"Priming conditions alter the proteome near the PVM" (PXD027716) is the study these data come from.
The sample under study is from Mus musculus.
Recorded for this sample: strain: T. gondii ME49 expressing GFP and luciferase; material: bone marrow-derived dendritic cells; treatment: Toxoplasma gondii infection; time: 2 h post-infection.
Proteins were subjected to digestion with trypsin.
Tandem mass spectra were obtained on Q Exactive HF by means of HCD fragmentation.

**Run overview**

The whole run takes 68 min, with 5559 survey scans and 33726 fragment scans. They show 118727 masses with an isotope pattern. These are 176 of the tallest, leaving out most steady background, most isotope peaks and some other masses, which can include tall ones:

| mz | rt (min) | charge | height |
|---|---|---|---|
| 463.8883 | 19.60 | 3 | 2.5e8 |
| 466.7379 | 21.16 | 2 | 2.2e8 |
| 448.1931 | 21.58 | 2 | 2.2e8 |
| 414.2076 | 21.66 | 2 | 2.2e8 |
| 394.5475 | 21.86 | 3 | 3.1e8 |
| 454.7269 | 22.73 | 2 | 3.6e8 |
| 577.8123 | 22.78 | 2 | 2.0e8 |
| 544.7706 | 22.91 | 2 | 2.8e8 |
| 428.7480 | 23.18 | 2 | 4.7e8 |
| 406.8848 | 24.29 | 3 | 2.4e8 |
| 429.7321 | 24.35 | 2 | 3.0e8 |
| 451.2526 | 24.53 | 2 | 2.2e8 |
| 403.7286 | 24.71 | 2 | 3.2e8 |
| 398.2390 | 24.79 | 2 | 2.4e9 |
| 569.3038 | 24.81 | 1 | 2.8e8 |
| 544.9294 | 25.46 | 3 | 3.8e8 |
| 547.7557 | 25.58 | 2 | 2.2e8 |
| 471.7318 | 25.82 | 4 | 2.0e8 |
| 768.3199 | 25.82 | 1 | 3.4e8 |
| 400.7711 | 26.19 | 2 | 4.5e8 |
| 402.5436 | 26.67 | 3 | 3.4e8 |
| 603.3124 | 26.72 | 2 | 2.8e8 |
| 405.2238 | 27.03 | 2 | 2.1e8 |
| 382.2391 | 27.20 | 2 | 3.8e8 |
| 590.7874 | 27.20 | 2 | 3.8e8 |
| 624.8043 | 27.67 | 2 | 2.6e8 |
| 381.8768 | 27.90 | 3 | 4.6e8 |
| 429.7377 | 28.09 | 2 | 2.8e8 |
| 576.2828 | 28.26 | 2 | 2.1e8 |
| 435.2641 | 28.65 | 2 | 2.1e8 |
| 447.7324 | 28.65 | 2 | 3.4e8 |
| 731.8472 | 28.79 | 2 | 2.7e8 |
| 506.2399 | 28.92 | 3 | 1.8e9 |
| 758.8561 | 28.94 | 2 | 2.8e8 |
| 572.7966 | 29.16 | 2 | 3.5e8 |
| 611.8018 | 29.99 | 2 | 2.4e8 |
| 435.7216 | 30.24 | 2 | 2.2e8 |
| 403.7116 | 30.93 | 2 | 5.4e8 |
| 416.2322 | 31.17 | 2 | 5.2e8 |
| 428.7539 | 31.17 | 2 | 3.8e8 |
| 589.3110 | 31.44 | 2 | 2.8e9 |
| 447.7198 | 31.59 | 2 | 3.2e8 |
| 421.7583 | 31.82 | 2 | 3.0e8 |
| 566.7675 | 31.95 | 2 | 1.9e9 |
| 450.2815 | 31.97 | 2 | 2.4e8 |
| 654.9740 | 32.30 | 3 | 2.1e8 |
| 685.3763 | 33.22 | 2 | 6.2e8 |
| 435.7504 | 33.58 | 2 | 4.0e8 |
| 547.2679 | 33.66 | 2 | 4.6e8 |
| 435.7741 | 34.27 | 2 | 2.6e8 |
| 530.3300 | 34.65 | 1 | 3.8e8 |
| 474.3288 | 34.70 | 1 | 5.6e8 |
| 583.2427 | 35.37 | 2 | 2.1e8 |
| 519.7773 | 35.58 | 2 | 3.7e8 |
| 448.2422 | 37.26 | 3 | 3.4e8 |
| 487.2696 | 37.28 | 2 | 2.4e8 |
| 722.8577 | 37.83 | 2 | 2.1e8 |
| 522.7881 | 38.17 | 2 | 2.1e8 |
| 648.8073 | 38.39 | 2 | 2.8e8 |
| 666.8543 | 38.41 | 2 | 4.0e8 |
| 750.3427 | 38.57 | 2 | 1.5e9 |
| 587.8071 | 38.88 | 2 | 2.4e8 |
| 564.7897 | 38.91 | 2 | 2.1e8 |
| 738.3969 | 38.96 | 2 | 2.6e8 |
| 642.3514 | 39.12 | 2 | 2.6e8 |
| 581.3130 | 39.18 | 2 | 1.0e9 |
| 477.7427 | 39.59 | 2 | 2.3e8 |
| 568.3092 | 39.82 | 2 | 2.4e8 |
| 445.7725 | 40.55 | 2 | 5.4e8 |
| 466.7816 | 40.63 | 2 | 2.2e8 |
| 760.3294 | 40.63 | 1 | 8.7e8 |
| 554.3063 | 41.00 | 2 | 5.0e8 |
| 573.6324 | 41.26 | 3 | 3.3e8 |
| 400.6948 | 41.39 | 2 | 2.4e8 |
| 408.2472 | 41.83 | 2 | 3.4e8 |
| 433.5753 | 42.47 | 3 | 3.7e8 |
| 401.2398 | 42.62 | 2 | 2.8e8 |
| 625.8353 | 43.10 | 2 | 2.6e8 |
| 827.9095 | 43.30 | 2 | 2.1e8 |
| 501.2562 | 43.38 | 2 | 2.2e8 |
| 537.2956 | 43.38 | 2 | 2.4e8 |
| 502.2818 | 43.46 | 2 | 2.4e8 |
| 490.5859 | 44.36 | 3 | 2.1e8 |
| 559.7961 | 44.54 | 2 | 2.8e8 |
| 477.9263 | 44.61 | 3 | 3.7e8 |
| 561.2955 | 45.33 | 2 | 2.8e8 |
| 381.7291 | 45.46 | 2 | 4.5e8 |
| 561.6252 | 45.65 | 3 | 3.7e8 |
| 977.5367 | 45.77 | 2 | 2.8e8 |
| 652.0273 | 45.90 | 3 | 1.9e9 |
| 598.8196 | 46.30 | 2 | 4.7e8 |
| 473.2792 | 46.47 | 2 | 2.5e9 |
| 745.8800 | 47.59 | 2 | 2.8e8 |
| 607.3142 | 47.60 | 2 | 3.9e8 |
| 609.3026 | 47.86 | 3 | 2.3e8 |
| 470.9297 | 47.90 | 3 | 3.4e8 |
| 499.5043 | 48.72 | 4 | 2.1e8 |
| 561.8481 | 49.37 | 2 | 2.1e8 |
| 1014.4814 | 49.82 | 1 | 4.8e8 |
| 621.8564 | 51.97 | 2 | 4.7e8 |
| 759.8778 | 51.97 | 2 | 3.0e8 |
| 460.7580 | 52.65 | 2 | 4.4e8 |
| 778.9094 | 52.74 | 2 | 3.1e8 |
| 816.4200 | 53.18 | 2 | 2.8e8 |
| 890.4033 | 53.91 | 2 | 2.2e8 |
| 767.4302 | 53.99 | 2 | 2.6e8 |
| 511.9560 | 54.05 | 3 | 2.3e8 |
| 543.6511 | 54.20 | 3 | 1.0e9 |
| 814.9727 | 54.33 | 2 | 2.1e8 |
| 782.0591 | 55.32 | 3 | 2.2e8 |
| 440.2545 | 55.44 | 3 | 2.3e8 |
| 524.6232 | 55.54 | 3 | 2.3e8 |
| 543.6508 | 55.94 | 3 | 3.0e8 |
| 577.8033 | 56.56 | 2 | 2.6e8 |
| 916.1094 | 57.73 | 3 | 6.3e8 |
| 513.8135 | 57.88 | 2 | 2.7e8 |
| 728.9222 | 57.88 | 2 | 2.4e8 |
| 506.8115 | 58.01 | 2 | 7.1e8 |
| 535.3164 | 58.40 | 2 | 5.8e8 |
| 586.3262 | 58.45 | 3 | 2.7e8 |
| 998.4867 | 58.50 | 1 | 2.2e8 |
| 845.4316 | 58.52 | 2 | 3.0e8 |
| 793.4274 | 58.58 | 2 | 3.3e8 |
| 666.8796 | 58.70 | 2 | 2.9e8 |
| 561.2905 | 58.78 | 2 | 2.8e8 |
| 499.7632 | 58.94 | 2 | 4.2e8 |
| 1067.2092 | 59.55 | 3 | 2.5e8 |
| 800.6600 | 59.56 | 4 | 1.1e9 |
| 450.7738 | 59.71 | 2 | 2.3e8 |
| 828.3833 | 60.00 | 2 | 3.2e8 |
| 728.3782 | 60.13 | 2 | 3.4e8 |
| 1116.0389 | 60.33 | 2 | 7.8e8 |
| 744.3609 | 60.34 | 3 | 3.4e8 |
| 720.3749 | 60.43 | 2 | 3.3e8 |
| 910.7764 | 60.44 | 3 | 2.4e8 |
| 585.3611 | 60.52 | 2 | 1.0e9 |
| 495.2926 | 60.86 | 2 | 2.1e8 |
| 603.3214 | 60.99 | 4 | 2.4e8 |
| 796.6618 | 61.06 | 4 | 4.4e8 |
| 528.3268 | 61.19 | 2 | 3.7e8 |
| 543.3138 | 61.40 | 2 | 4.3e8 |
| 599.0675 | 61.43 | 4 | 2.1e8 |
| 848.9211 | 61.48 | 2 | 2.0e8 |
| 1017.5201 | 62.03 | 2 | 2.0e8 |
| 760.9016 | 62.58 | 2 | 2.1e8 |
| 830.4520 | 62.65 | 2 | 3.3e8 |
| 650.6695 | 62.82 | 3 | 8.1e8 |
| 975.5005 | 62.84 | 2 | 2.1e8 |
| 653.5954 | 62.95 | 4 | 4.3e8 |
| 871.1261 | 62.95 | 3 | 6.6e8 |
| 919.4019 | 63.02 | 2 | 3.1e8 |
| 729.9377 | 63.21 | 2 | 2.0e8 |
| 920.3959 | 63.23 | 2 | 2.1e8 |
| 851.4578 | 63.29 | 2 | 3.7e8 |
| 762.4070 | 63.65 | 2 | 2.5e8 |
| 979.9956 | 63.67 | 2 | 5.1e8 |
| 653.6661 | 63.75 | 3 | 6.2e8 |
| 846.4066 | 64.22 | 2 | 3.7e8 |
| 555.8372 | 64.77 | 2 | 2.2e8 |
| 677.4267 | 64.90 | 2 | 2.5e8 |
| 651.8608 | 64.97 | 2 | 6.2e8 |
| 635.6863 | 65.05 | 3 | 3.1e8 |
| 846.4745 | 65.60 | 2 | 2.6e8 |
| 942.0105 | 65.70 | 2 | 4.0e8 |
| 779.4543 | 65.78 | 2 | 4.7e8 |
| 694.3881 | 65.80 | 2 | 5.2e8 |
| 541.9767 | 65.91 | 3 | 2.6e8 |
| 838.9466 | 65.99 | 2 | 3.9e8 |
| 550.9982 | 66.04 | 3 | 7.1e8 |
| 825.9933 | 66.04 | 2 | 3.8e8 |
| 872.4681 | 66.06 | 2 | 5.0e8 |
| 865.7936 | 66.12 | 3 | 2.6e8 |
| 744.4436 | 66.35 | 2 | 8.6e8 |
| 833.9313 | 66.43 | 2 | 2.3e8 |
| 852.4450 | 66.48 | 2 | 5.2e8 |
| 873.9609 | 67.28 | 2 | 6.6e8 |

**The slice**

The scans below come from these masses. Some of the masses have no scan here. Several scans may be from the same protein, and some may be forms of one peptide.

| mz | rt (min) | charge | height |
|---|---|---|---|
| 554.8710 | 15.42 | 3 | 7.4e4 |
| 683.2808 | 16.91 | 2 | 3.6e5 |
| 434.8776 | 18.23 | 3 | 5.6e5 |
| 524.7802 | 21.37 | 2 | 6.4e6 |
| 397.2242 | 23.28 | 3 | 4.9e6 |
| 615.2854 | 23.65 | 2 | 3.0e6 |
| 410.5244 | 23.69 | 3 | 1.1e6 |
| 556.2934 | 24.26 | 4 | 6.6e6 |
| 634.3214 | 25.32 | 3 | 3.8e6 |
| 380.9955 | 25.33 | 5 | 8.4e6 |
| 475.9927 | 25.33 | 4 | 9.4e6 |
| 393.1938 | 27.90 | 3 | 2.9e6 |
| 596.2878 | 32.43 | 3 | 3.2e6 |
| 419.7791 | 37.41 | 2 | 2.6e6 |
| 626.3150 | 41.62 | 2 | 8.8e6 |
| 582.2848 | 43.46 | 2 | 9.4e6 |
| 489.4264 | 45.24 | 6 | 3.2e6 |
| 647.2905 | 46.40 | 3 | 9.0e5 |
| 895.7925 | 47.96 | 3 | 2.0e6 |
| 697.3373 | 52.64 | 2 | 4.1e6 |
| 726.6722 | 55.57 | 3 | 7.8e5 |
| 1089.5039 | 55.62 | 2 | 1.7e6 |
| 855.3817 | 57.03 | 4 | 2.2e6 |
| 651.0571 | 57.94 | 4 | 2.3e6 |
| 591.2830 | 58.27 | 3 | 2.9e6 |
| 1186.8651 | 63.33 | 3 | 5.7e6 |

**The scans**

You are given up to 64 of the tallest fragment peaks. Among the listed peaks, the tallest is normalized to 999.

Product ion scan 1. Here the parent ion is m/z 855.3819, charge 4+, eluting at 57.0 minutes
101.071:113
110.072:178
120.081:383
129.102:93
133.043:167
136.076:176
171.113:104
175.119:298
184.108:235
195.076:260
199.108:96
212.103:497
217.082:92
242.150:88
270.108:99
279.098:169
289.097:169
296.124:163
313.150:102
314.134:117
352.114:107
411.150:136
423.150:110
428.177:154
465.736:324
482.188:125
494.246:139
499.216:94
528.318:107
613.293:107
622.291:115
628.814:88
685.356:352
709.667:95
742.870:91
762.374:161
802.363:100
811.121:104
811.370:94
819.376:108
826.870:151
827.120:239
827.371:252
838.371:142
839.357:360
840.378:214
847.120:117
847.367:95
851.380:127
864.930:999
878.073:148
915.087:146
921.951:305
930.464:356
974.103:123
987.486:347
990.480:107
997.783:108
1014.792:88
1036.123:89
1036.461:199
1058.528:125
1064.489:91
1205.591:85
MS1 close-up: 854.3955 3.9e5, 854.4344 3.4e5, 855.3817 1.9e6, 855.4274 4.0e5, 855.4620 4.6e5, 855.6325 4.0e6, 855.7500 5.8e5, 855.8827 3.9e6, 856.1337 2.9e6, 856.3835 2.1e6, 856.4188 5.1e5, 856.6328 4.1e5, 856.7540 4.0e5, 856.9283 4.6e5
Interpretation: NPTDAC[Carbamidomethyl]QLNYDM[Oxidation]HNPFDIC[Carbamidomethyl]AASYRPIYR (prob. 0.99)
From: Coatomer subunit alpha (Copa, Q8CIE6)
Interpreted peaks: 175.119 -> y1 +R | 628.814 -> y10++ | 685.356 -> y11++ +I | 742.870 -> y12++ +D | 864.930 -> y14++ +PF | 921.951 -> y15++ +N | 990.480 -> y16++ +H | 709.667 -> y17+++ +M[Oxidation] | 802.363 -> y19+++ +YD | 840.378 -> y20+++ +N | 878.073 -> y21+++ +L | 974.103 -> y23+++ +C[Carbamidomethyl]Q | 997.783 -> y24+++ +A | 1036.123 -> y25+++ +D | 826.870 -> y27++++ +PT | 212.103 -> b2 +NP | 313.150 -> b3 +T | 428.177 -> b4 +D | 499.216 -> b5 +A | 195.076 -> b2-NH3 | 296.124 -> b3-NH3 | 411.150 -> b4-NH3 | 482.188 -> b5-NH3 | 184.108 -> a2 | 171.113 -> int(PT-CO) | 199.108 -> int(PT) | 217.082 -> int(TD) | 242.150 -> int(QL) | 279.098 -> int(YD) | 289.097 -> int(C[Carbamidomethyl]Q) | 314.134 -> int(PTD) | 101.071 -> Q immonium | 110.072 -> H immonium | 120.081 -> F immonium | 133.043 -> C(cam) immonium | 136.076 -> Y immonium | 827.120 -> y27++++ 13C | 827.371 -> y27++++ 13C2 | 1036.461 -> y25+++ 13C

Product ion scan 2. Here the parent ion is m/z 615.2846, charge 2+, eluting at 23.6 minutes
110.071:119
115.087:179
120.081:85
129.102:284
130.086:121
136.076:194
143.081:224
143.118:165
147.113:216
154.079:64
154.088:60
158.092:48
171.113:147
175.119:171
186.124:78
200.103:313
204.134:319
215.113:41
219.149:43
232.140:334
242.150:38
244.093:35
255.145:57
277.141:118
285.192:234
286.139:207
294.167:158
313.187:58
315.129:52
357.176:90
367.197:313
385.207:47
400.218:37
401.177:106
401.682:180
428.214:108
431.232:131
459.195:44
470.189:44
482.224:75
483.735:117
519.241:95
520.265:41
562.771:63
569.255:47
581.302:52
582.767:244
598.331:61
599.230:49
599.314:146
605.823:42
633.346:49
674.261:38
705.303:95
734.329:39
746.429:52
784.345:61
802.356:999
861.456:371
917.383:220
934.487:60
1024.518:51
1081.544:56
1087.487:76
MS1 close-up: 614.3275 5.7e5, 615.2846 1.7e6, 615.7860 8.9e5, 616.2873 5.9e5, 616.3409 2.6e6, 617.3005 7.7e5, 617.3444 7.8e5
Interpretation: AAGLDPGEGEEGK (prob. 0.99)
From: WD repeat-containing protein 81 (Wdr81, Q5ND34)
Interpreted peaks: 147.113 -> y1 +K | 204.134 -> y2 +G | 519.241 -> y5 +GEE | 705.303 -> y7 +GE | 802.356 -> y8 +P | 401.682 -> y8++ | 917.383 -> y9 +D | 459.195 -> y9++ | 1087.487 -> y11 +GL | 143.081 -> b2 +AA | 200.103 -> b3 +G | 313.187 -> b4 +L | 428.214 -> b5 +D | 129.102 -> y1-H2O | 130.086 -> y1-NH3 | 186.124 -> y2-H2O | 784.345 -> y8-H2O | 115.087 -> a2 | 285.192 -> a4 | 400.218 -> a5 | 242.150 -> int(AGL) | 244.093 -> int(GEG) | 286.139 -> int(GLD) | 357.176 -> int(AGLD) | 470.189 -> int(PGEGE) | 599.230 -> int(PGEGEE)
Probably co-isolated: HRPELIDYGK (2+), giving 294.167 -> b2 | 367.197 -> y3 | 482.224 -> y4 | 520.265 -> b4 | 633.346 -> b5 | 746.429 -> b6 | 861.456 -> b7 | 934.487 -> y8 | 1024.518 -> b8 | 1081.544 -> b9

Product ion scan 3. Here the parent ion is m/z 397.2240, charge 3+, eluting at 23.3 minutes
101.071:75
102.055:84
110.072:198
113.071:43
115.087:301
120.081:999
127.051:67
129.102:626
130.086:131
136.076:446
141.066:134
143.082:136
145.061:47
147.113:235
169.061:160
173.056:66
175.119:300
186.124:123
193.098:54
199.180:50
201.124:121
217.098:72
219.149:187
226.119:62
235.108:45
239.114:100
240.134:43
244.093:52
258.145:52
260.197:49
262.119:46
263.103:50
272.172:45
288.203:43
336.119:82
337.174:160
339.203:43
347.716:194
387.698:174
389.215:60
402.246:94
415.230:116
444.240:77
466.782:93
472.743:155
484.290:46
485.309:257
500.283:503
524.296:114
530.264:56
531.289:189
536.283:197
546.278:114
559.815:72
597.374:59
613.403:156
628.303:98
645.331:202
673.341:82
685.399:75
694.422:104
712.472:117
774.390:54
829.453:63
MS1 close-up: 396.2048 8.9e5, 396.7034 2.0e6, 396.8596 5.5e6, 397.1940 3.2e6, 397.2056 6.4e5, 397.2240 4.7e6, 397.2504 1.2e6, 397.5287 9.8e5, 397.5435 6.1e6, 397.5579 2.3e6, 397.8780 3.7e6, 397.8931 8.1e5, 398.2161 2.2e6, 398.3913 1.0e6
Interpretation: AADGYVKPQIK (prob. 0.99)
From: Signal transducer and activator of transcription 5B (Stat5b, P42232)
Interpreted peaks: 147.113 -> y1 +K | 260.197 -> y2 +I | 485.309 -> y4 +PQ | 613.403 -> y5 +K | 712.472 -> y6 +V | 466.782 -> y8++ +GY | 524.296 -> y9++ +D | 559.815 -> y10++ +A | 143.082 -> b2 +AA | 129.102 -> y1-H2O | 130.086 -> y1-NH3 | 115.087 -> a2 | 244.093 -> int(ADG) | 336.119 -> int(DGY) | 339.203 -> int(PQI) | 101.071 -> Q immonium | 136.076 -> Y immonium
Probably co-isolated: EGDLTHFNQK (3+), giving 389.215 -> y3 | 536.283 -> y4 | 673.341 -> y5 | 774.390 -> y6

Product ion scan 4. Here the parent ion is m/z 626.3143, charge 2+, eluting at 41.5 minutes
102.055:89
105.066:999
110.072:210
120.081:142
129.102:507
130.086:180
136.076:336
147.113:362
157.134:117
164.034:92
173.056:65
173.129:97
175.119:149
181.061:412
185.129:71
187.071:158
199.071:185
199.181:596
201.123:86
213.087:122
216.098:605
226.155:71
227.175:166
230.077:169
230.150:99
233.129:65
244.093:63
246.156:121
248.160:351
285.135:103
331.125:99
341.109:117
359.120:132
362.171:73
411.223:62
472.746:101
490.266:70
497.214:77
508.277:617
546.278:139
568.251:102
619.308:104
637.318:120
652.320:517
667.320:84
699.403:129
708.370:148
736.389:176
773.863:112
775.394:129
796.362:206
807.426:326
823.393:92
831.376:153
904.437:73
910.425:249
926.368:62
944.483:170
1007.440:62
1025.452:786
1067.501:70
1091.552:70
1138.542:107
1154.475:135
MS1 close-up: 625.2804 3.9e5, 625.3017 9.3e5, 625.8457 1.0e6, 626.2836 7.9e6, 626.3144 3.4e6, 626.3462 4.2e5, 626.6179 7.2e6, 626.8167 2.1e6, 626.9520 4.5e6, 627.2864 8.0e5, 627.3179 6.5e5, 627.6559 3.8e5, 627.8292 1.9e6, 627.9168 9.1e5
Interpretation: LLDSDQELYR (prob. 0.99)
From: Beta-adrenergic receptor kinase 1 (Grk2, Q99MK8)
Interpreted peaks: 175.119 -> y1 +R | 708.370 -> y5 | 823.393 -> y6 +D | 910.425 -> y7 +S | 1025.452 -> y8 +D | 1138.542 -> y9 +L | 227.175 -> b2 +LL | 1007.440 -> y8-H2O | 411.223 -> b4-H2O | 199.181 -> a2 | 331.125 -> int(SDQ) | 102.055 -> E immonium | 136.076 -> Y immonium

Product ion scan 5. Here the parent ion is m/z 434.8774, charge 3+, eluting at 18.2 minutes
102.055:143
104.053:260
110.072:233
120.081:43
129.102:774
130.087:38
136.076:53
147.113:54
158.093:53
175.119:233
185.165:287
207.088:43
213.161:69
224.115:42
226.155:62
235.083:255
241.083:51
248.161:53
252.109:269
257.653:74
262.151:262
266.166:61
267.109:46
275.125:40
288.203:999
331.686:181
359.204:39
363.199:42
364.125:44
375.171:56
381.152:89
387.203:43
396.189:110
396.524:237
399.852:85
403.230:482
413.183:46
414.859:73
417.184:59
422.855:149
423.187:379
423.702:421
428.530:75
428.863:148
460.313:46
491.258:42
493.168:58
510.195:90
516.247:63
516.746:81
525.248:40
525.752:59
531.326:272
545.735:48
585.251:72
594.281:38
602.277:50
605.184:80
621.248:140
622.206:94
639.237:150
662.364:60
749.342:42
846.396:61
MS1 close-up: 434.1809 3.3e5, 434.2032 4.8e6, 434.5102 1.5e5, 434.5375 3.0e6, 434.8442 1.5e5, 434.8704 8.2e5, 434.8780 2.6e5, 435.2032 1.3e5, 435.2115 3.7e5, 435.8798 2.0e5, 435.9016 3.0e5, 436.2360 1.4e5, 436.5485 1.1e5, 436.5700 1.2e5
Interpretation: VIEDPKDEDSR (prob. 0.99)
From: tRNA (guanine(37)-N(1))-methyltransferase (Trmt5, Q9D0C4)
Interpreted peaks: 175.119 -> y1 +R | 262.151 -> y2 +S | 621.248 -> y5 +DED | 749.342 -> y6 +K | 375.171 -> y6++ | 846.396 -> y7 +P | 423.702 -> y7++ | 545.735 -> y9++ +ED | 602.277 -> y10++ +I | 213.161 -> b2 +VI | 158.093 -> y1-NH3 | 185.165 -> a2 | 102.055 -> E immonium
Probably co-isolated: NHEEEMKDLR (3+), giving 252.109 -> b2 | 288.203 -> y2 | 381.152 -> b3 | 403.230 -> y3 | 510.195 -> b4 | 531.326 -> y4 | 639.237 -> b5 | 662.364 -> y5

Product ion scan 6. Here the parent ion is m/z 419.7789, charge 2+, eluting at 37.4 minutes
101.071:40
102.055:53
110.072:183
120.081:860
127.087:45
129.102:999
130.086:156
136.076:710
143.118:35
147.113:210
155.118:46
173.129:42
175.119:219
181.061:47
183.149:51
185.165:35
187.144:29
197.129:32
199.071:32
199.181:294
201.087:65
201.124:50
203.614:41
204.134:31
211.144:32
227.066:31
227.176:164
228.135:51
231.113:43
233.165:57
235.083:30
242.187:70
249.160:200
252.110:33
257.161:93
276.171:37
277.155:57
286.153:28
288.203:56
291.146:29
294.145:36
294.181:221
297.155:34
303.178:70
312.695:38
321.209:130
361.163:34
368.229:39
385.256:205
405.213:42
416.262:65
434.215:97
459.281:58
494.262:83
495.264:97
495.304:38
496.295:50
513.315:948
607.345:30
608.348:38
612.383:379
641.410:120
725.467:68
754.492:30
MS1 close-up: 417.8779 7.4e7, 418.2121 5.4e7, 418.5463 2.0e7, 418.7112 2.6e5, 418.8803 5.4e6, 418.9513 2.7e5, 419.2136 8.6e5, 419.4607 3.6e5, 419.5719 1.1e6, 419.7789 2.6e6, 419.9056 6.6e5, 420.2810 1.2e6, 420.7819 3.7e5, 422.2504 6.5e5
Interpretation: LLVQPIR (prob. 0.99)
From: WD repeat-containing protein 81 (Wdr81, Q5ND34)
Interpreted peaks: 175.119 -> y1 +R | 288.203 -> y2 +I | 385.256 -> y3 +P | 513.315 -> y4 +Q | 257.161 -> y4++ | 612.383 -> y5 +V | 725.467 -> y6 +L | 227.176 -> b2 +LL | 368.229 -> y3-NH3 | 495.304 -> y4-H2O | 199.181 -> a2 | 101.071 -> Q immonium

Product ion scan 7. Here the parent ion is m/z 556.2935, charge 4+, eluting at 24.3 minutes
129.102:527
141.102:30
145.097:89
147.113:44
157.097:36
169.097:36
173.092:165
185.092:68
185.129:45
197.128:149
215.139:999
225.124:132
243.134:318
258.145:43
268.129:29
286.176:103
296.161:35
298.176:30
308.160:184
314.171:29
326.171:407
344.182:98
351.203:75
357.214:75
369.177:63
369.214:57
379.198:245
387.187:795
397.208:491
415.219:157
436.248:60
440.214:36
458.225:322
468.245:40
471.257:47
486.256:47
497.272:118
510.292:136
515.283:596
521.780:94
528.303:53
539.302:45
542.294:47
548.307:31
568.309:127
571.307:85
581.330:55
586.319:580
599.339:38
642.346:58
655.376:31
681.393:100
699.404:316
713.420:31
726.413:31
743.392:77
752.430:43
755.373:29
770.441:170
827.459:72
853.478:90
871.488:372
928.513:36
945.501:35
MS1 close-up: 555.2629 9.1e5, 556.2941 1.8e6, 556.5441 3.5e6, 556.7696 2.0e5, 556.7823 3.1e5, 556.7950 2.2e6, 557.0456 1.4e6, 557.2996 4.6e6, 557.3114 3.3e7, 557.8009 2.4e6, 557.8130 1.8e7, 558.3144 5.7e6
Interpretation: KRPHASVGTHGYM[Oxidation]APEVLQK (prob. 0.60)
From: Beta-adrenergic receptor kinase 1 (Grk2, Q99MK8), if the peptide is right
Interpreted peaks: 147.113 -> y1 +K | 713.420 -> y6 | 357.214 -> y6++ | 755.373 -> b14++ | 129.102 -> y1-H2O | 258.145 -> y2-NH3 | 599.339 -> y5-NH3

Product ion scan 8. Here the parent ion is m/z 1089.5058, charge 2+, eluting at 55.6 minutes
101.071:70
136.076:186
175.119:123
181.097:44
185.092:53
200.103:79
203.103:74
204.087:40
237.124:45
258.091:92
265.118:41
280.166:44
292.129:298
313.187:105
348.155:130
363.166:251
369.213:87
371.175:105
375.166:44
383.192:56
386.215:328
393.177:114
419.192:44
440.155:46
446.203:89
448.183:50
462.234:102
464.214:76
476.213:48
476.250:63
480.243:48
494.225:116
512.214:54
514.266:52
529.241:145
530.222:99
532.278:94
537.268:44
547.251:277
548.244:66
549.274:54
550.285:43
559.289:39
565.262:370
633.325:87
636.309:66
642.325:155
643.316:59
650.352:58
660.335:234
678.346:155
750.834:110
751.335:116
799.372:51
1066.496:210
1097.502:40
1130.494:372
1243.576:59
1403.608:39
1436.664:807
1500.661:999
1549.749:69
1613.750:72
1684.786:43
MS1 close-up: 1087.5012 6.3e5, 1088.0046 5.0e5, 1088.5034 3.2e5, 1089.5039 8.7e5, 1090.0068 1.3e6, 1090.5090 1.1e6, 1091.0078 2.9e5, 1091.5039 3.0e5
Interpretation: TTYQALPC[Carbamidomethyl]LPSM[Oxidation]YSYPNR (prob. 0.99)
From: Coatomer subunit alpha (Copa, Q8CIE6)
Interpreted peaks: 175.119 -> y1 +R | 386.215 -> y3 +PN | 549.274 -> y4 +Y | 636.309 -> y5 +S | 799.372 -> y6 +Y | 1130.494 -> y9 +PSM[Oxidation] | 1243.576 -> y10 +L | 1403.608 -> y11 +C[Carbamidomethyl] | 1500.661 -> y12 +P | 750.834 -> y12++ | 1613.750 -> y13 +L | 1684.786 -> y14 +A | 203.103 -> b2 +TT | 494.225 -> b4 +YQ | 565.262 -> b5 +A | 678.346 -> b6 +L | 1066.496 -> y9-CH4SO | 1436.664 -> y12-CH4SO | 1549.749 -> y13-CH4SO | 185.092 -> b2-H2O | 348.155 -> b3-H2O | 476.213 -> b4-H2O | 547.251 -> b5-H2O | 660.335 -> b6-H2O | 537.268 -> a5 | 650.352 -> a6 | 200.103 -> int(QA) | 237.124 -> int(TY-CO) | 258.091 -> int(PC[Carbamidomethyl]) | 265.118 -> int(TY) | 292.129 -> int(YQ) | 313.187 -> int(QAL) | 363.166 -> int(YQA) | 371.175 -> int(LPC[Carbamidomethyl]) | 375.166 -> int(YPN) | 393.177 -> int(TYQ) | 464.214 -> int(TYQA) | 476.250 -> int(YQAL) | 101.071 -> Q immonium | 136.076 -> Y immonium | 751.335 -> y12++ 13C

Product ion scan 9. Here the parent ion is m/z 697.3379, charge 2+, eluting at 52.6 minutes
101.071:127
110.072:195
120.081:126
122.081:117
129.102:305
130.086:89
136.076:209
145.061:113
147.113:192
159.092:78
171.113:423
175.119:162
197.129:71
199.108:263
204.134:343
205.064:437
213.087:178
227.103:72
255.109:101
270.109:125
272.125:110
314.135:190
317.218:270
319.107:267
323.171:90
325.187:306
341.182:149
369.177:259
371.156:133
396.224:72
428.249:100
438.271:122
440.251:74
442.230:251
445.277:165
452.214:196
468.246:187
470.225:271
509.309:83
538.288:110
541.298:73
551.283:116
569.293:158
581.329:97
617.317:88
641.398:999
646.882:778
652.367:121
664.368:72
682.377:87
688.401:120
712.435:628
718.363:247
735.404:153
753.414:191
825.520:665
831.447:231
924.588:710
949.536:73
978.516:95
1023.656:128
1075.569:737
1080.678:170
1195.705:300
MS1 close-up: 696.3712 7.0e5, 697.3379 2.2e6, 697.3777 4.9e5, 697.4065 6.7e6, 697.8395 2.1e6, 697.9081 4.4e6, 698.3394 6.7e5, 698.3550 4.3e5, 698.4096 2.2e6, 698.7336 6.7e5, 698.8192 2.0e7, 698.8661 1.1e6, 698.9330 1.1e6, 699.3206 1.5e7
Interpretation: M[Oxidation]GNPFLTQWQR (prob. 0.99)
From: Beta-adrenergic receptor kinase 1 (Grk2, Q99MK8)
Interpreted peaks: 175.119 -> y1 +R | 617.317 -> y4 +QWQ | 718.363 -> y5 +T | 831.447 -> y6 +L | 978.516 -> y7 +F | 1075.569 -> y8 +P | 538.288 -> y8++ | 205.064 -> b2 +M[Oxidation]G | 319.107 -> b3 +N | 255.109 -> b3-CH4SO | 101.071 -> Q immonium | 120.081 -> F immonium | 159.092 -> W immonium

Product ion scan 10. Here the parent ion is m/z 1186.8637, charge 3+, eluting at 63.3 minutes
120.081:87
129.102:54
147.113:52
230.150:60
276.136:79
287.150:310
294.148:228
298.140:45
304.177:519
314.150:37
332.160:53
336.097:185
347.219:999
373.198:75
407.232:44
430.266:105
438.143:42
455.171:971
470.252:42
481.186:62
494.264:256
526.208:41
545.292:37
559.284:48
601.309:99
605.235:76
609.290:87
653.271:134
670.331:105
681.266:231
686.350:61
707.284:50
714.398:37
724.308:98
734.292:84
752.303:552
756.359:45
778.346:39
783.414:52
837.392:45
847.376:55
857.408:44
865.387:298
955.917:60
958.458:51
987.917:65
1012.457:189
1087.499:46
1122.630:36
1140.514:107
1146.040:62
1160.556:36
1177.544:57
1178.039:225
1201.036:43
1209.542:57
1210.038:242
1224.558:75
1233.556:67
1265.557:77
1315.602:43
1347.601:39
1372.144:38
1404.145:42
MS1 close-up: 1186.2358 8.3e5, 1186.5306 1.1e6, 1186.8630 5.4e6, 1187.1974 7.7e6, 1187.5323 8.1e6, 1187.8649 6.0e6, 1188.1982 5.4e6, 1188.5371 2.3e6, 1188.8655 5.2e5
Interpretation: unassigned

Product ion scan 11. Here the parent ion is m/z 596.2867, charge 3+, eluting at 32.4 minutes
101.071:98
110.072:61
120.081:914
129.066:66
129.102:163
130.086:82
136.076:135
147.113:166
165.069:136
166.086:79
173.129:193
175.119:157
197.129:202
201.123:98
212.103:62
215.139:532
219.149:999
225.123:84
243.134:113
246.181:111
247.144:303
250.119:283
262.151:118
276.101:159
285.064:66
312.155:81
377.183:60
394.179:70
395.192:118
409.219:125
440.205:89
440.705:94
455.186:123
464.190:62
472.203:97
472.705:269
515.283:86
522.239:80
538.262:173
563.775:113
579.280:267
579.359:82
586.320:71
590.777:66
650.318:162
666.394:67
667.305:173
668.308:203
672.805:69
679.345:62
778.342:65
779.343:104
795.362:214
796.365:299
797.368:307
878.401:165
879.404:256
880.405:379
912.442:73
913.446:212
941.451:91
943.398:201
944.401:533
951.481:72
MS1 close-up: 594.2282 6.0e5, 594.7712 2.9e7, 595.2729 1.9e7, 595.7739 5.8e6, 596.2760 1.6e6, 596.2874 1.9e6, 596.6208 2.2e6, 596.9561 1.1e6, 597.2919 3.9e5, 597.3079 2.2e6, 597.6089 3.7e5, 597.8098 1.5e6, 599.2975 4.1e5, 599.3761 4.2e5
Interpretation: EISIM[Oxidation]QQC[Carbamidomethyl]DSPHVVK (prob. 0.99)
From: Serine/threonine-protein kinase 4 (Stk4, Q9JI11)
Interpreted peaks: 147.113 -> y1 +K | 246.181 -> y2 +V | 173.129 -> y3++ +V | 579.359 -> y5 +PH | 666.394 -> y6 +S | 941.451 -> y8 +C[Carbamidomethyl]D | 672.805 -> y11++ +M[Oxidation]QQ | 243.134 -> b2 +EI | 129.102 -> y1-H2O | 130.086 -> y1-NH3 | 590.777 -> y10-NH3++ | 225.123 -> b2-H2O | 312.155 -> b3-H2O | 215.139 -> a2 | 101.071 -> Q immonium | 110.072 -> H immonium
Probably co-isolated: FVM[Oxidation]QEEFSR (2+), giving 175.119 -> y1 | 247.144 -> b2 | 262.151 -> y2 | 394.179 -> b3 | 409.219 -> y3 | 522.239 -> b4 | 538.262 -> y4 | 667.305 -> y5 | 795.362 -> y6

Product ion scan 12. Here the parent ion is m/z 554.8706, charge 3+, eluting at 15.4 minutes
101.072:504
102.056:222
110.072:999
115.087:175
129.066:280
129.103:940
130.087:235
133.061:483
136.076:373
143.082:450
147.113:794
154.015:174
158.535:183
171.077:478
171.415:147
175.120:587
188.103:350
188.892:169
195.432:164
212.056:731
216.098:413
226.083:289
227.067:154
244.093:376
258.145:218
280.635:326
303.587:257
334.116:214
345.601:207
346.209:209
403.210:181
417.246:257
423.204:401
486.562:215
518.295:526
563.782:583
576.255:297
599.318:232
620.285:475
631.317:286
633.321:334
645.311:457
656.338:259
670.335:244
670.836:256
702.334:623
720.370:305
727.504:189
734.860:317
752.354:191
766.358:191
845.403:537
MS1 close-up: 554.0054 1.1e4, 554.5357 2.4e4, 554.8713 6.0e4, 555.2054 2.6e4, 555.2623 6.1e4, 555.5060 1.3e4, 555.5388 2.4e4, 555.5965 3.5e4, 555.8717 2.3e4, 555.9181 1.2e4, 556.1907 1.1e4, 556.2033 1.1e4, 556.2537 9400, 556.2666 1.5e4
Interpretation: no reliable match

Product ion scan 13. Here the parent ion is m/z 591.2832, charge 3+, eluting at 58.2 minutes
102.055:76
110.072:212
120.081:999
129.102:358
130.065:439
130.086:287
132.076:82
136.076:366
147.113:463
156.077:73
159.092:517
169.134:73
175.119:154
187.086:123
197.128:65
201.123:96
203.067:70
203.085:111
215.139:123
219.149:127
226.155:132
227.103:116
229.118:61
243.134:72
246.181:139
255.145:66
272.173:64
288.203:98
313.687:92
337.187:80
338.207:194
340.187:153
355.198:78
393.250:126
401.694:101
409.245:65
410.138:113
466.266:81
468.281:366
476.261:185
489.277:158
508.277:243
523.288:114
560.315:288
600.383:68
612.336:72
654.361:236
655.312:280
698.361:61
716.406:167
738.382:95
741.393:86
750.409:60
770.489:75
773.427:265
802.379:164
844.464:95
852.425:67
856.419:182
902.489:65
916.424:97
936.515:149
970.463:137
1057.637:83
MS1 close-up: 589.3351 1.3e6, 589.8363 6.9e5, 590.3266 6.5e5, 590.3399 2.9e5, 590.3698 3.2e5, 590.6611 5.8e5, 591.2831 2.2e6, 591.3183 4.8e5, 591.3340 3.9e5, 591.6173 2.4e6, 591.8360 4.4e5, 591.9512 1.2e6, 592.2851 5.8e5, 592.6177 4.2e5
Interpretation: KPELWSDNFM[Oxidation]DFVK (prob. 0.99)
From: Serine/threonine-protein kinase 4 (Stk4, Q9JI11)
Interpreted peaks: 147.113 -> y1 +K | 246.181 -> y2 +V | 393.250 -> y3 +F | 197.128 -> y3++ | 508.277 -> y4 +D | 655.312 -> y5 +M[Oxidation] | 802.379 -> y6 +F | 401.694 -> y6++ | 916.424 -> y7 +N | 226.155 -> b2 +KP | 355.198 -> b3 +E | 468.281 -> b4 +L | 654.361 -> b5 +W | 741.393 -> b6 +S | 856.419 -> b7 +D | 970.463 -> b8 +N | 129.102 -> y1-H2O | 130.086 -> y1-NH3 | 738.382 -> y6-CH4SO | 852.425 -> y7-CH4SO | 337.187 -> b3-H2O | 203.067 -> int(SD) | 215.139 -> int(EL-CO) | 227.103 -> int(PE) | 243.134 -> int(EL) | 340.187 -> int(PEL) | 410.138 -> int(FM[Oxidation]D) | 102.055 -> E immonium | 120.081 -> F immonium | 159.092 -> W immonium

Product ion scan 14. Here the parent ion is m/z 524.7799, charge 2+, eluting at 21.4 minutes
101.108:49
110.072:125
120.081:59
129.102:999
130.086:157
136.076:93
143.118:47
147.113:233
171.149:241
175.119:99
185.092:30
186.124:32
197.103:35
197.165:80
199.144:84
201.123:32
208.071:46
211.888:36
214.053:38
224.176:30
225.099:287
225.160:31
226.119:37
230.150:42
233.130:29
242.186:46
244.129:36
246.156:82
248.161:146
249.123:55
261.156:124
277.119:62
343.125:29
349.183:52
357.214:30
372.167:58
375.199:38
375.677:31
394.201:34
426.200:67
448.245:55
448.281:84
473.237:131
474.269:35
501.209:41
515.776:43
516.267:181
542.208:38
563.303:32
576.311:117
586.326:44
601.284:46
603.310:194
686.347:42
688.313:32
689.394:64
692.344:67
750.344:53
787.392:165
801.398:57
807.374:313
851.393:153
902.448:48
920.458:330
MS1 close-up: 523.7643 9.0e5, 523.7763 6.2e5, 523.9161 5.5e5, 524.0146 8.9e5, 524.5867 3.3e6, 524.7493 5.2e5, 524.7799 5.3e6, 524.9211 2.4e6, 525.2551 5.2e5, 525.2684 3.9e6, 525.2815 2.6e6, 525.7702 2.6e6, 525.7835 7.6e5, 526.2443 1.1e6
Interpretation: KLDEDSLTK (prob. 0.99)
From: Serine/threonine-protein kinase 4 (Stk4, Q9JI11)
Interpreted peaks: 147.113 -> y1 +K | 248.161 -> y2 +T | 448.281 -> y4 +SL | 563.303 -> y5 +D | 692.344 -> y6 +E | 807.374 -> y7 +D | 920.458 -> y8 +L | 242.186 -> b2 +KL | 357.214 -> b3 +D | 601.284 -> b5 +ED | 688.313 -> b6 +S | 801.398 -> b7 +L | 902.448 -> b8 +T | 129.102 -> y1-H2O | 130.086 -> y1-NH3 | 230.150 -> y2-H2O | 224.176 -> b2-H2O | 225.160 -> b2-NH3 | 101.108 -> a1 | 515.776 -> precursor-H2O++ | 516.267 -> precursor-NH3++
Probably co-isolated: VVTM[Oxidation]EVEAR (2+), giving 175.119 -> y1 | 199.144 -> b2 | 246.156 -> y2 | 375.199 -> y3 | 474.269 -> y4 | 603.310 -> y5 | 750.344 -> y6 | 851.393 -> y7

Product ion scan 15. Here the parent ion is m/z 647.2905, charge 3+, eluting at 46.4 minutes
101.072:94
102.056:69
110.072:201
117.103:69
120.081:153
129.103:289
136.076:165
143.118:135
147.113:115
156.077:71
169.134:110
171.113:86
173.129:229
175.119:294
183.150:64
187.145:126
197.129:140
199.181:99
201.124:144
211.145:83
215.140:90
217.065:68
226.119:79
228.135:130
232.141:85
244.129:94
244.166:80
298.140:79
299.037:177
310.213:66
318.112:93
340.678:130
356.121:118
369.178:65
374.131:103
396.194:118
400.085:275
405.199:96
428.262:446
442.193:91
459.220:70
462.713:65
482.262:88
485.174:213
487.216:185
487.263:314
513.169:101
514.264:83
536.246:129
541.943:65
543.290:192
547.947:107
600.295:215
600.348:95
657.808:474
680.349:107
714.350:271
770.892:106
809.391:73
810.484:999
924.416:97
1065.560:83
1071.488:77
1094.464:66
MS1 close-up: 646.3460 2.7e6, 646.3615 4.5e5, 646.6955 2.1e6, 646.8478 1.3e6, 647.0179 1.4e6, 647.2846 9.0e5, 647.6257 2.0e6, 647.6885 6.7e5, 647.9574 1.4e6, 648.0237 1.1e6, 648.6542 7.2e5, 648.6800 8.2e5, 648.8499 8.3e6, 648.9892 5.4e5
Interpretation: M[Oxidation]C[Trioxidation]TLIDKFDEHDGPVR (prob. 0.90)
From: Coatomer subunit alpha (Copa, Q8CIE6)
Interpreted peaks: 175.119 -> y1 +R | 428.262 -> y4 +GPV | 543.290 -> y5 +D | 680.349 -> y6 +H | 340.678 -> y6++ | 809.391 -> y7 +E | 405.199 -> y7++ | 924.416 -> y8 +D | 462.713 -> y8++ | 1071.488 -> y9 +F | 536.246 -> y9++ | 600.295 -> y10++ +K | 657.808 -> y11++ +D | 714.350 -> y12++ +I | 770.892 -> y13++ +L | 514.264 -> y13+++ | 547.947 -> y14+++ +T | 299.037 -> b2 +M[Oxidation]C[Trioxidation] | 400.085 -> b3 +T | 513.169 -> b4 +L | 396.194 -> y7-H2O++ | 485.174 -> a4 | 369.178 -> int(DGPV) | 102.056 -> E immonium | 110.072 -> H immonium | 120.081 -> F immonium

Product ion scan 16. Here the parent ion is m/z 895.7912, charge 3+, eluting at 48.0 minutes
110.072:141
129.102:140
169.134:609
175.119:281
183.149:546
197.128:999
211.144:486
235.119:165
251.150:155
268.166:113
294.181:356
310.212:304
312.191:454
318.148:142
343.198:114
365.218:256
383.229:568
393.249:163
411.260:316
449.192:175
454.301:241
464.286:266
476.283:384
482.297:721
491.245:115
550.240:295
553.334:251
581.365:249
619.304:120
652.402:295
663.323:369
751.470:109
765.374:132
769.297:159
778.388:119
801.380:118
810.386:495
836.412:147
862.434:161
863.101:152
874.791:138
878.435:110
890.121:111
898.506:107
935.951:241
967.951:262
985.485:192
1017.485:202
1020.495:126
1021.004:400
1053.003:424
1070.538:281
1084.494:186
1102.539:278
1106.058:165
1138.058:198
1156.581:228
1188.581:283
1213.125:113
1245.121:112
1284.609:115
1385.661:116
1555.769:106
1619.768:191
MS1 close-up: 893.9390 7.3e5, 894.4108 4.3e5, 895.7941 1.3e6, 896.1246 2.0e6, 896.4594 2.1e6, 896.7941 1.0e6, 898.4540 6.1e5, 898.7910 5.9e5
Interpretation: VPLTAVAVM[Oxidation]PAPHTSITM[Oxidation]ASSDSTLR (prob. 0.99)
From: WD repeat-containing protein 81 (Wdr81, Q5ND34)
Interpreted peaks: 175.119 -> y1 +R | 476.283 -> y4 +STL | 765.374 -> y7 +SSD | 836.412 -> y8 +A | 1084.494 -> y10 +TM[Oxidation] | 1284.609 -> y12 +SI | 1385.661 -> y13 +T | 1619.768 -> y15 +PH | 810.386 -> y15++ | 967.951 -> y18++ +M[Oxidation]PA | 1017.485 -> y19++ +V | 1053.003 -> y20++ +A | 1102.539 -> y21++ +V | 1138.058 -> y22++ +A | 1188.581 -> y23++ +T | 1245.121 -> y24++ +L | 197.128 -> b2 +VP | 310.212 -> b3 +L | 411.260 -> b4 +T | 482.297 -> b5 +A | 581.365 -> b6 +V | 652.402 -> b7 +A | 751.470 -> b8 +V | 898.506 -> b9 +M[Oxidation] | 1020.495 -> y10-CH4SO | 1555.769 -> y15-CH4SO | 778.388 -> y15-CH4SO++ | 801.380 -> y15-H2O++ | 935.951 -> y18-CH4SO++ | 985.485 -> y19-CH4SO++ | 1021.004 -> y20-CH4SO++ | 1070.538 -> y21-CH4SO++ | 1106.058 -> y22-CH4SO++ | 1156.581 -> y23-CH4SO++ | 1213.125 -> y24-CH4SO++ | 393.249 -> b4-H2O | 464.286 -> b5-H2O | 169.134 -> a2 | 454.301 -> a5 | 890.121 -> precursor-NH3+++ | 183.149 -> int(PL-CO) | 211.144 -> int(PL) | 235.119 -> int(PH) | 294.181 -> int(PLT-H2O) | 312.191 -> int(PLT) | 318.148 -> int(AVM[Oxidation]) | 343.198 -> int(TAVA) | 383.229 -> int(PLTA) | 553.334 -> int(PLTAVA) | 110.072 -> H immonium

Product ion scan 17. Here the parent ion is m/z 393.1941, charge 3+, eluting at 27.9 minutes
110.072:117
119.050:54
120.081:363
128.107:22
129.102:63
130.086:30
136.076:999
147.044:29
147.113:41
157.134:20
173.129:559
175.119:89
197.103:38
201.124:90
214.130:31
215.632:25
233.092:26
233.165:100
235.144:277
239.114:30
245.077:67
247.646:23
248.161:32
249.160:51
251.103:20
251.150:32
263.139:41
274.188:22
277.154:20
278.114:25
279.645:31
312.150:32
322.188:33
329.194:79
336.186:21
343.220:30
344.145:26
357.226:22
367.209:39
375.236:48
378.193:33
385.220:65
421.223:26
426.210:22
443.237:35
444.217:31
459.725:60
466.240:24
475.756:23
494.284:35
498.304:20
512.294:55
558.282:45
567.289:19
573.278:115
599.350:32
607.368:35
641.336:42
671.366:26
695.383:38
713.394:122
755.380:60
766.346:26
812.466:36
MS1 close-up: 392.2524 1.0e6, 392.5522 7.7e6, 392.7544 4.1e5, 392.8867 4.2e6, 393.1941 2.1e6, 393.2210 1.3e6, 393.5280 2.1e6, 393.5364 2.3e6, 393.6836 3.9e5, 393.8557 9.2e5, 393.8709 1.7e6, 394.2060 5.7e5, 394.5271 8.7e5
Interpretation: YDEVLHM[Oxidation]VR (prob. 0.99)
From: Coatomer subunit alpha (Copa, Q8CIE6)
Interpreted peaks: 175.119 -> y1 +R | 274.188 -> y2 +V | 421.223 -> y3 +M[Oxidation] | 558.282 -> y4 +H | 279.645 -> y4++ | 671.366 -> y5 +L | 336.186 -> y5++ | 357.226 -> y3-CH4SO | 494.284 -> y4-CH4SO | 247.646 -> y4-CH4SO++ | 607.368 -> y5-CH4SO | 251.103 -> a2 | 344.145 -> int(DEV) | 110.072 -> H immonium | 136.076 -> Y immonium
Probably co-isolated: FLYNEHTVR (3+), giving 375.236 -> y3 | 512.294 -> y4 | 641.336 -> y5 | 755.380 -> y6

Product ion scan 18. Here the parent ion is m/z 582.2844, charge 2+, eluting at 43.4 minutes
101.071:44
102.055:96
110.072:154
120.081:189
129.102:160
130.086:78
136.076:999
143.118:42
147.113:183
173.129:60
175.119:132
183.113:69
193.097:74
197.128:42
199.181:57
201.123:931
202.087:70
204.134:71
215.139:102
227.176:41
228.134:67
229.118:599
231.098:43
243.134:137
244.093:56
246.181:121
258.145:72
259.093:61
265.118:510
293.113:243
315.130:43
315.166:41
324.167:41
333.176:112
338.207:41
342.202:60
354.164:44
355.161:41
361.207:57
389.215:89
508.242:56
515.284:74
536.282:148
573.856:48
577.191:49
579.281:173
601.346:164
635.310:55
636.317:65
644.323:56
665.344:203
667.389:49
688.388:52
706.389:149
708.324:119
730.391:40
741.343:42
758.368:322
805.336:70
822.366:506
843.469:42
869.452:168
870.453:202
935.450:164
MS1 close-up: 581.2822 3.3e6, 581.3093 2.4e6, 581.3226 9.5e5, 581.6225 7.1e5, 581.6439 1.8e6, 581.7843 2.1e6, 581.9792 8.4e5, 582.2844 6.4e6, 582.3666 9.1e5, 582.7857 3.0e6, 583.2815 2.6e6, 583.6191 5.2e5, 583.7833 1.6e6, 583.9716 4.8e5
Interpretation: DLINEAM[Oxidation]DVK (prob. 0.99)
From: Serine/threonine-protein kinase 4 (Stk4, Q9JI11)
Interpreted peaks: 147.113 -> y1 +K | 246.181 -> y2 +V | 361.207 -> y3 +D | 508.242 -> y4 +M[Oxidation] | 579.281 -> y5 +A | 708.324 -> y6 +E | 822.366 -> y7 +N | 935.450 -> y8 +I | 229.118 -> b2 +DL | 342.202 -> b3 +I | 129.102 -> y1-H2O | 130.086 -> y1-NH3 | 515.284 -> y5-CH4SO | 644.323 -> y6-CH4SO | 758.368 -> y7-CH4SO | 805.336 -> y7-NH3 | 201.123 -> a2 | 315.130 -> int(NEA) | 102.055 -> E immonium
Probably co-isolated: YEYGIFNQK (2+), giving 293.113 -> b2 | 389.215 -> y3 | 536.282 -> y4 | 706.389 -> y6 | 869.452 -> y7

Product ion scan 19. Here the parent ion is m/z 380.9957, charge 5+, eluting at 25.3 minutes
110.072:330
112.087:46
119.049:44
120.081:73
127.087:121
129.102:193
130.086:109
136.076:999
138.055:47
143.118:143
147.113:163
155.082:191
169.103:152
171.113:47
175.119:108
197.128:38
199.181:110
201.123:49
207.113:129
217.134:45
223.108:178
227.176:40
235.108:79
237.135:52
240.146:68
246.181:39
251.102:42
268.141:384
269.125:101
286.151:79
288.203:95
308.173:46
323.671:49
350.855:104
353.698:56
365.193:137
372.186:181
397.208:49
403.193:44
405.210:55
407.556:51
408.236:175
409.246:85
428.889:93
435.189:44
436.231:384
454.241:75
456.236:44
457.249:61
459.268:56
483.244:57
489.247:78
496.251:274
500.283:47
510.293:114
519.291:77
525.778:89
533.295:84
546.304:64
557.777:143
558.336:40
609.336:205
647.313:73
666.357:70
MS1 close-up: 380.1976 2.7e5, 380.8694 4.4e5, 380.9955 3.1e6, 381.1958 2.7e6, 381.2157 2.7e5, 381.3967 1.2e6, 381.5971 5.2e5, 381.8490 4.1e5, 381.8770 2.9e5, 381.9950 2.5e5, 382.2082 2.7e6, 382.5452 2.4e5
Interpretation: ERPAYAVHGNM[Oxidation]LHYVK (prob. 0.99)
From: Coatomer subunit alpha (Copa, Q8CIE6)
Interpreted peaks: 147.113 -> y1 +K | 246.181 -> y2 +V | 409.246 -> y3 +Y | 546.304 -> y4 +H | 489.247 -> y8++ | 557.777 -> y9++ +H | 372.186 -> y9+++ | 405.210 -> y10+++ +V | 428.889 -> y11+++ +A | 483.244 -> y12+++ +Y | 286.151 -> b2 +ER | 454.241 -> b4 +PA | 129.102 -> y1-H2O | 130.086 -> y1-NH3 | 457.249 -> y8-CH4SO++ | 525.778 -> y9-CH4SO++ | 268.141 -> b2-H2O | 269.125 -> b2-NH3 | 365.193 -> b3-H2O | 436.231 -> b4-H2O | 143.118 -> int(AV-CO) | 171.113 -> int(AV) | 207.113 -> int(AY-CO) | 235.108 -> int(AY) | 237.135 -> int(VH) | 308.173 -> int(AVH) | 110.072 -> H immonium | 112.087 -> R-NH3 immonium | 136.076 -> Y immonium

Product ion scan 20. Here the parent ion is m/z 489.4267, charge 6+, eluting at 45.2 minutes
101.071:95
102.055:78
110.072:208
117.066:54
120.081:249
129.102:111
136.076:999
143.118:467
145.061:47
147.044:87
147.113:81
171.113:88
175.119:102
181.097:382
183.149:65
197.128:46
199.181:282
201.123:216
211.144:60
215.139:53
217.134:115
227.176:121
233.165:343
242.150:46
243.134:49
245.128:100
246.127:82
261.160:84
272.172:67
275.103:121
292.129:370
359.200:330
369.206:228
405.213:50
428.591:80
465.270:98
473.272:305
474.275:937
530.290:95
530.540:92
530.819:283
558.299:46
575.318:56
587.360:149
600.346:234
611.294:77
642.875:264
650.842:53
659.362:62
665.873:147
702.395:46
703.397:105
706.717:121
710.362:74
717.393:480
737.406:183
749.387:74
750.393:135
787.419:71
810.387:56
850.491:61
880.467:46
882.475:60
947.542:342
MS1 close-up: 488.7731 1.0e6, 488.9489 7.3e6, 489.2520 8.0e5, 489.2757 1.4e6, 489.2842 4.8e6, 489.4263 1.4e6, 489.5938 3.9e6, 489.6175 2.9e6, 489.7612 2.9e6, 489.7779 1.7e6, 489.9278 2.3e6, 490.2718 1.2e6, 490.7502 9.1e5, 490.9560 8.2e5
Interpretation: GLGSQLEEPEKPHAQPPVHLQSLFHR (prob. 0.90)
From: WD repeat-containing protein 81 (Wdr81, Q5ND34)
Interpreted peaks: 175.119 -> y1 +R | 659.362 -> y5 | 787.419 -> y6 +Q | 665.873 -> y11++ | 882.475 -> y15++ | 706.717 -> y18+++ +PEK | 171.113 -> b2 +GL | 143.118 -> a2 | 101.071 -> Q immonium | 102.055 -> E immonium | 110.072 -> H immonium | 120.081 -> F immonium
Probably co-isolated: YQILPLHSQIPR (3+), giving 272.172 -> y2 | 292.129 -> b2 | 405.213 -> b3 | 600.346 -> y5 | 737.406 -> y6 | 850.491 -> y7 | 947.542 -> y8

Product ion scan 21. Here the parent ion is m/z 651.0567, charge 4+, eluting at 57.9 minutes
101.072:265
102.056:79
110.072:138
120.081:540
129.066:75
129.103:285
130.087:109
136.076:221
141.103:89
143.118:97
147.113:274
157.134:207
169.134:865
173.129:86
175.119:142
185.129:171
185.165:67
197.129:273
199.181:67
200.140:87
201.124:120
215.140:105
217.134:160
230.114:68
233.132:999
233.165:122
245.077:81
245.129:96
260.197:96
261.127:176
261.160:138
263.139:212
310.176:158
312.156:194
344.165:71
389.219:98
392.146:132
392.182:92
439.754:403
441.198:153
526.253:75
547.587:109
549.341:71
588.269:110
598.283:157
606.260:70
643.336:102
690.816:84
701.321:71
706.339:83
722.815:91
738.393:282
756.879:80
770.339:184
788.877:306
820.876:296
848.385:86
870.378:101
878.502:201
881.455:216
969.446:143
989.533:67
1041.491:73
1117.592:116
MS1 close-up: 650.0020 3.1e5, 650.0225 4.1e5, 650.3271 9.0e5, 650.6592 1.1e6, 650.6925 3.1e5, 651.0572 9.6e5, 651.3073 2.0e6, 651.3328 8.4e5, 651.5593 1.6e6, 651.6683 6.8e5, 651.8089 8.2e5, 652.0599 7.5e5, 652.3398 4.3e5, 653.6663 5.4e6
Interpretation: unassigned

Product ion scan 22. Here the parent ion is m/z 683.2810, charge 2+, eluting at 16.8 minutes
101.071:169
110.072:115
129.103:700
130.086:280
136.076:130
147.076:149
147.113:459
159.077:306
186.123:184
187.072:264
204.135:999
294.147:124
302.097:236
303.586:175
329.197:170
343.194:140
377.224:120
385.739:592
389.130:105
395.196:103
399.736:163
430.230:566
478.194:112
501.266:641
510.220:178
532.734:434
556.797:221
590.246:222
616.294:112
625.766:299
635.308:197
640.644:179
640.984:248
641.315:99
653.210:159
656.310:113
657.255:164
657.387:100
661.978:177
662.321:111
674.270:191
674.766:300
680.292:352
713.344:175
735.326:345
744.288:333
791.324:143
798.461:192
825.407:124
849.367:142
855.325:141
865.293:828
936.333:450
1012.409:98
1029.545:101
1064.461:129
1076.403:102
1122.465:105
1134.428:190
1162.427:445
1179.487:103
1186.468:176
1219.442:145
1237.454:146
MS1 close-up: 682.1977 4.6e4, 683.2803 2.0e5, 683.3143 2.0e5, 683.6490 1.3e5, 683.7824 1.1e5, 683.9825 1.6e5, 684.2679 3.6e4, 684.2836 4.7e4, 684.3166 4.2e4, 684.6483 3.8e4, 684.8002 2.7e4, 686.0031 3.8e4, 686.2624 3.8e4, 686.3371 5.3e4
Interpretation: unassigned

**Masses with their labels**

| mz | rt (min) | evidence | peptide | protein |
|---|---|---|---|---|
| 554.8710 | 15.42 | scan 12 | unlabelled | - |
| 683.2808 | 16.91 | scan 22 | unlabelled | - |
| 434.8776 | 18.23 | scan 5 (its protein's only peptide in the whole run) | VIEDPKDEDSR | Trmt5 (rests on one peptide) |
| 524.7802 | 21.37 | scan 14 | KLDEDSLTK | Stk4 |
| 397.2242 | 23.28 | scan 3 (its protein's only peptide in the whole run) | AADGYVKPQIK | Stat5b (rests on one peptide) |
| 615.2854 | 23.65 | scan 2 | AAGLDPGEGEEGK | Wdr81 |
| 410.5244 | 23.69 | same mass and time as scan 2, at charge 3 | AAGLDPGEGEEGK | Wdr81 |
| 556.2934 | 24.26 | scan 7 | KRPHASVGTHGYM[Oxidation]APEVLQK (uncertain) | Grk2, if the peptide is right |
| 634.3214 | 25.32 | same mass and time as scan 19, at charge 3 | ERPAYAVHGNM[Oxidation]LHYVK | Copa |
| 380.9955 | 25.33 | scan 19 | ERPAYAVHGNM[Oxidation]LHYVK | Copa |
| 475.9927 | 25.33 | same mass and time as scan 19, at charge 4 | ERPAYAVHGNM[Oxidation]LHYVK | Copa |
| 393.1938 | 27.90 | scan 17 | YDEVLHM[Oxidation]VR | Copa |
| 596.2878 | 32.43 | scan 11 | EISIM[Oxidation]QQC[Carbamidomethyl]DSPHVVK | Stk4 |
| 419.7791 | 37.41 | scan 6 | LLVQPIR | Wdr81 |
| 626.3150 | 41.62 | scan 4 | LLDSDQELYR | Grk2 |
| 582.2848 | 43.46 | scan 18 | DLINEAM[Oxidation]DVK | Stk4 |
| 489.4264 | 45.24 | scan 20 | GLGSQLEEPEKPHAQPPVHLQSLFHR | Wdr81 |
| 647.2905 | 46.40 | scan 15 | M[Oxidation]C[Trioxidation]TLIDKFDEHDGPVR | Copa |
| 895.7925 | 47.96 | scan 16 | VPLTAVAVM[Oxidation]PAPHTSITM[Oxidation]ASSDSTLR | Wdr81 |
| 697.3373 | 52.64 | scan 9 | M[Oxidation]GNPFLTQWQR | Grk2 |
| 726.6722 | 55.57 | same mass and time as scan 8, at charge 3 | TTYQALPC[Carbamidomethyl]LPSM[Oxidation]YSYPNR | Copa |
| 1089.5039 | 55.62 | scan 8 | TTYQALPC[Carbamidomethyl]LPSM[Oxidation]YSYPNR | Copa |
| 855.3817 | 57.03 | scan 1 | NPTDAC[Carbamidomethyl]QLNYDM[Oxidation]HNPFDIC[Carbamidomethyl]AASYRPIYR | Copa |
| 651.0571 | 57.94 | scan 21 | unlabelled | - |
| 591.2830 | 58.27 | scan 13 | KPELWSDNFM[Oxidation]DFVK | Stk4 |
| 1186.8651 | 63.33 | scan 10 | unlabelled | - |

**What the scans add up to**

- Scans 1, 8, 15, 17 and 19: 5 peptides of Coatomer subunit alpha (Copa, Q8CIE6). These scans cover residues 40-55, 322-337, 608-616, 968-985 and 1151-1178 of its 1224 residues.
- Scans 2, 6, 16 and 20: 4 peptides of WD repeat-containing protein 81 (Wdr81, Q5ND34). These scans cover residues 606-612, 702-714, 740-765 and 1733-1758 of its 1934 residues.
- Scans 4 and 9: 2 peptides of Beta-adrenergic receptor kinase 1 (Grk2, Q99MK8). These scans cover residues 498-507 and 568-578 of its 689 residues. Scan 7 may belong here too.
- Scans 11, 13, 14 and 18: 4 peptides of Serine/threonine-protein kinase 4 (Stk4, Q9JI11). These scans cover residues 16-24, 73-87, 246-259 and 292-301 of its 487 residues.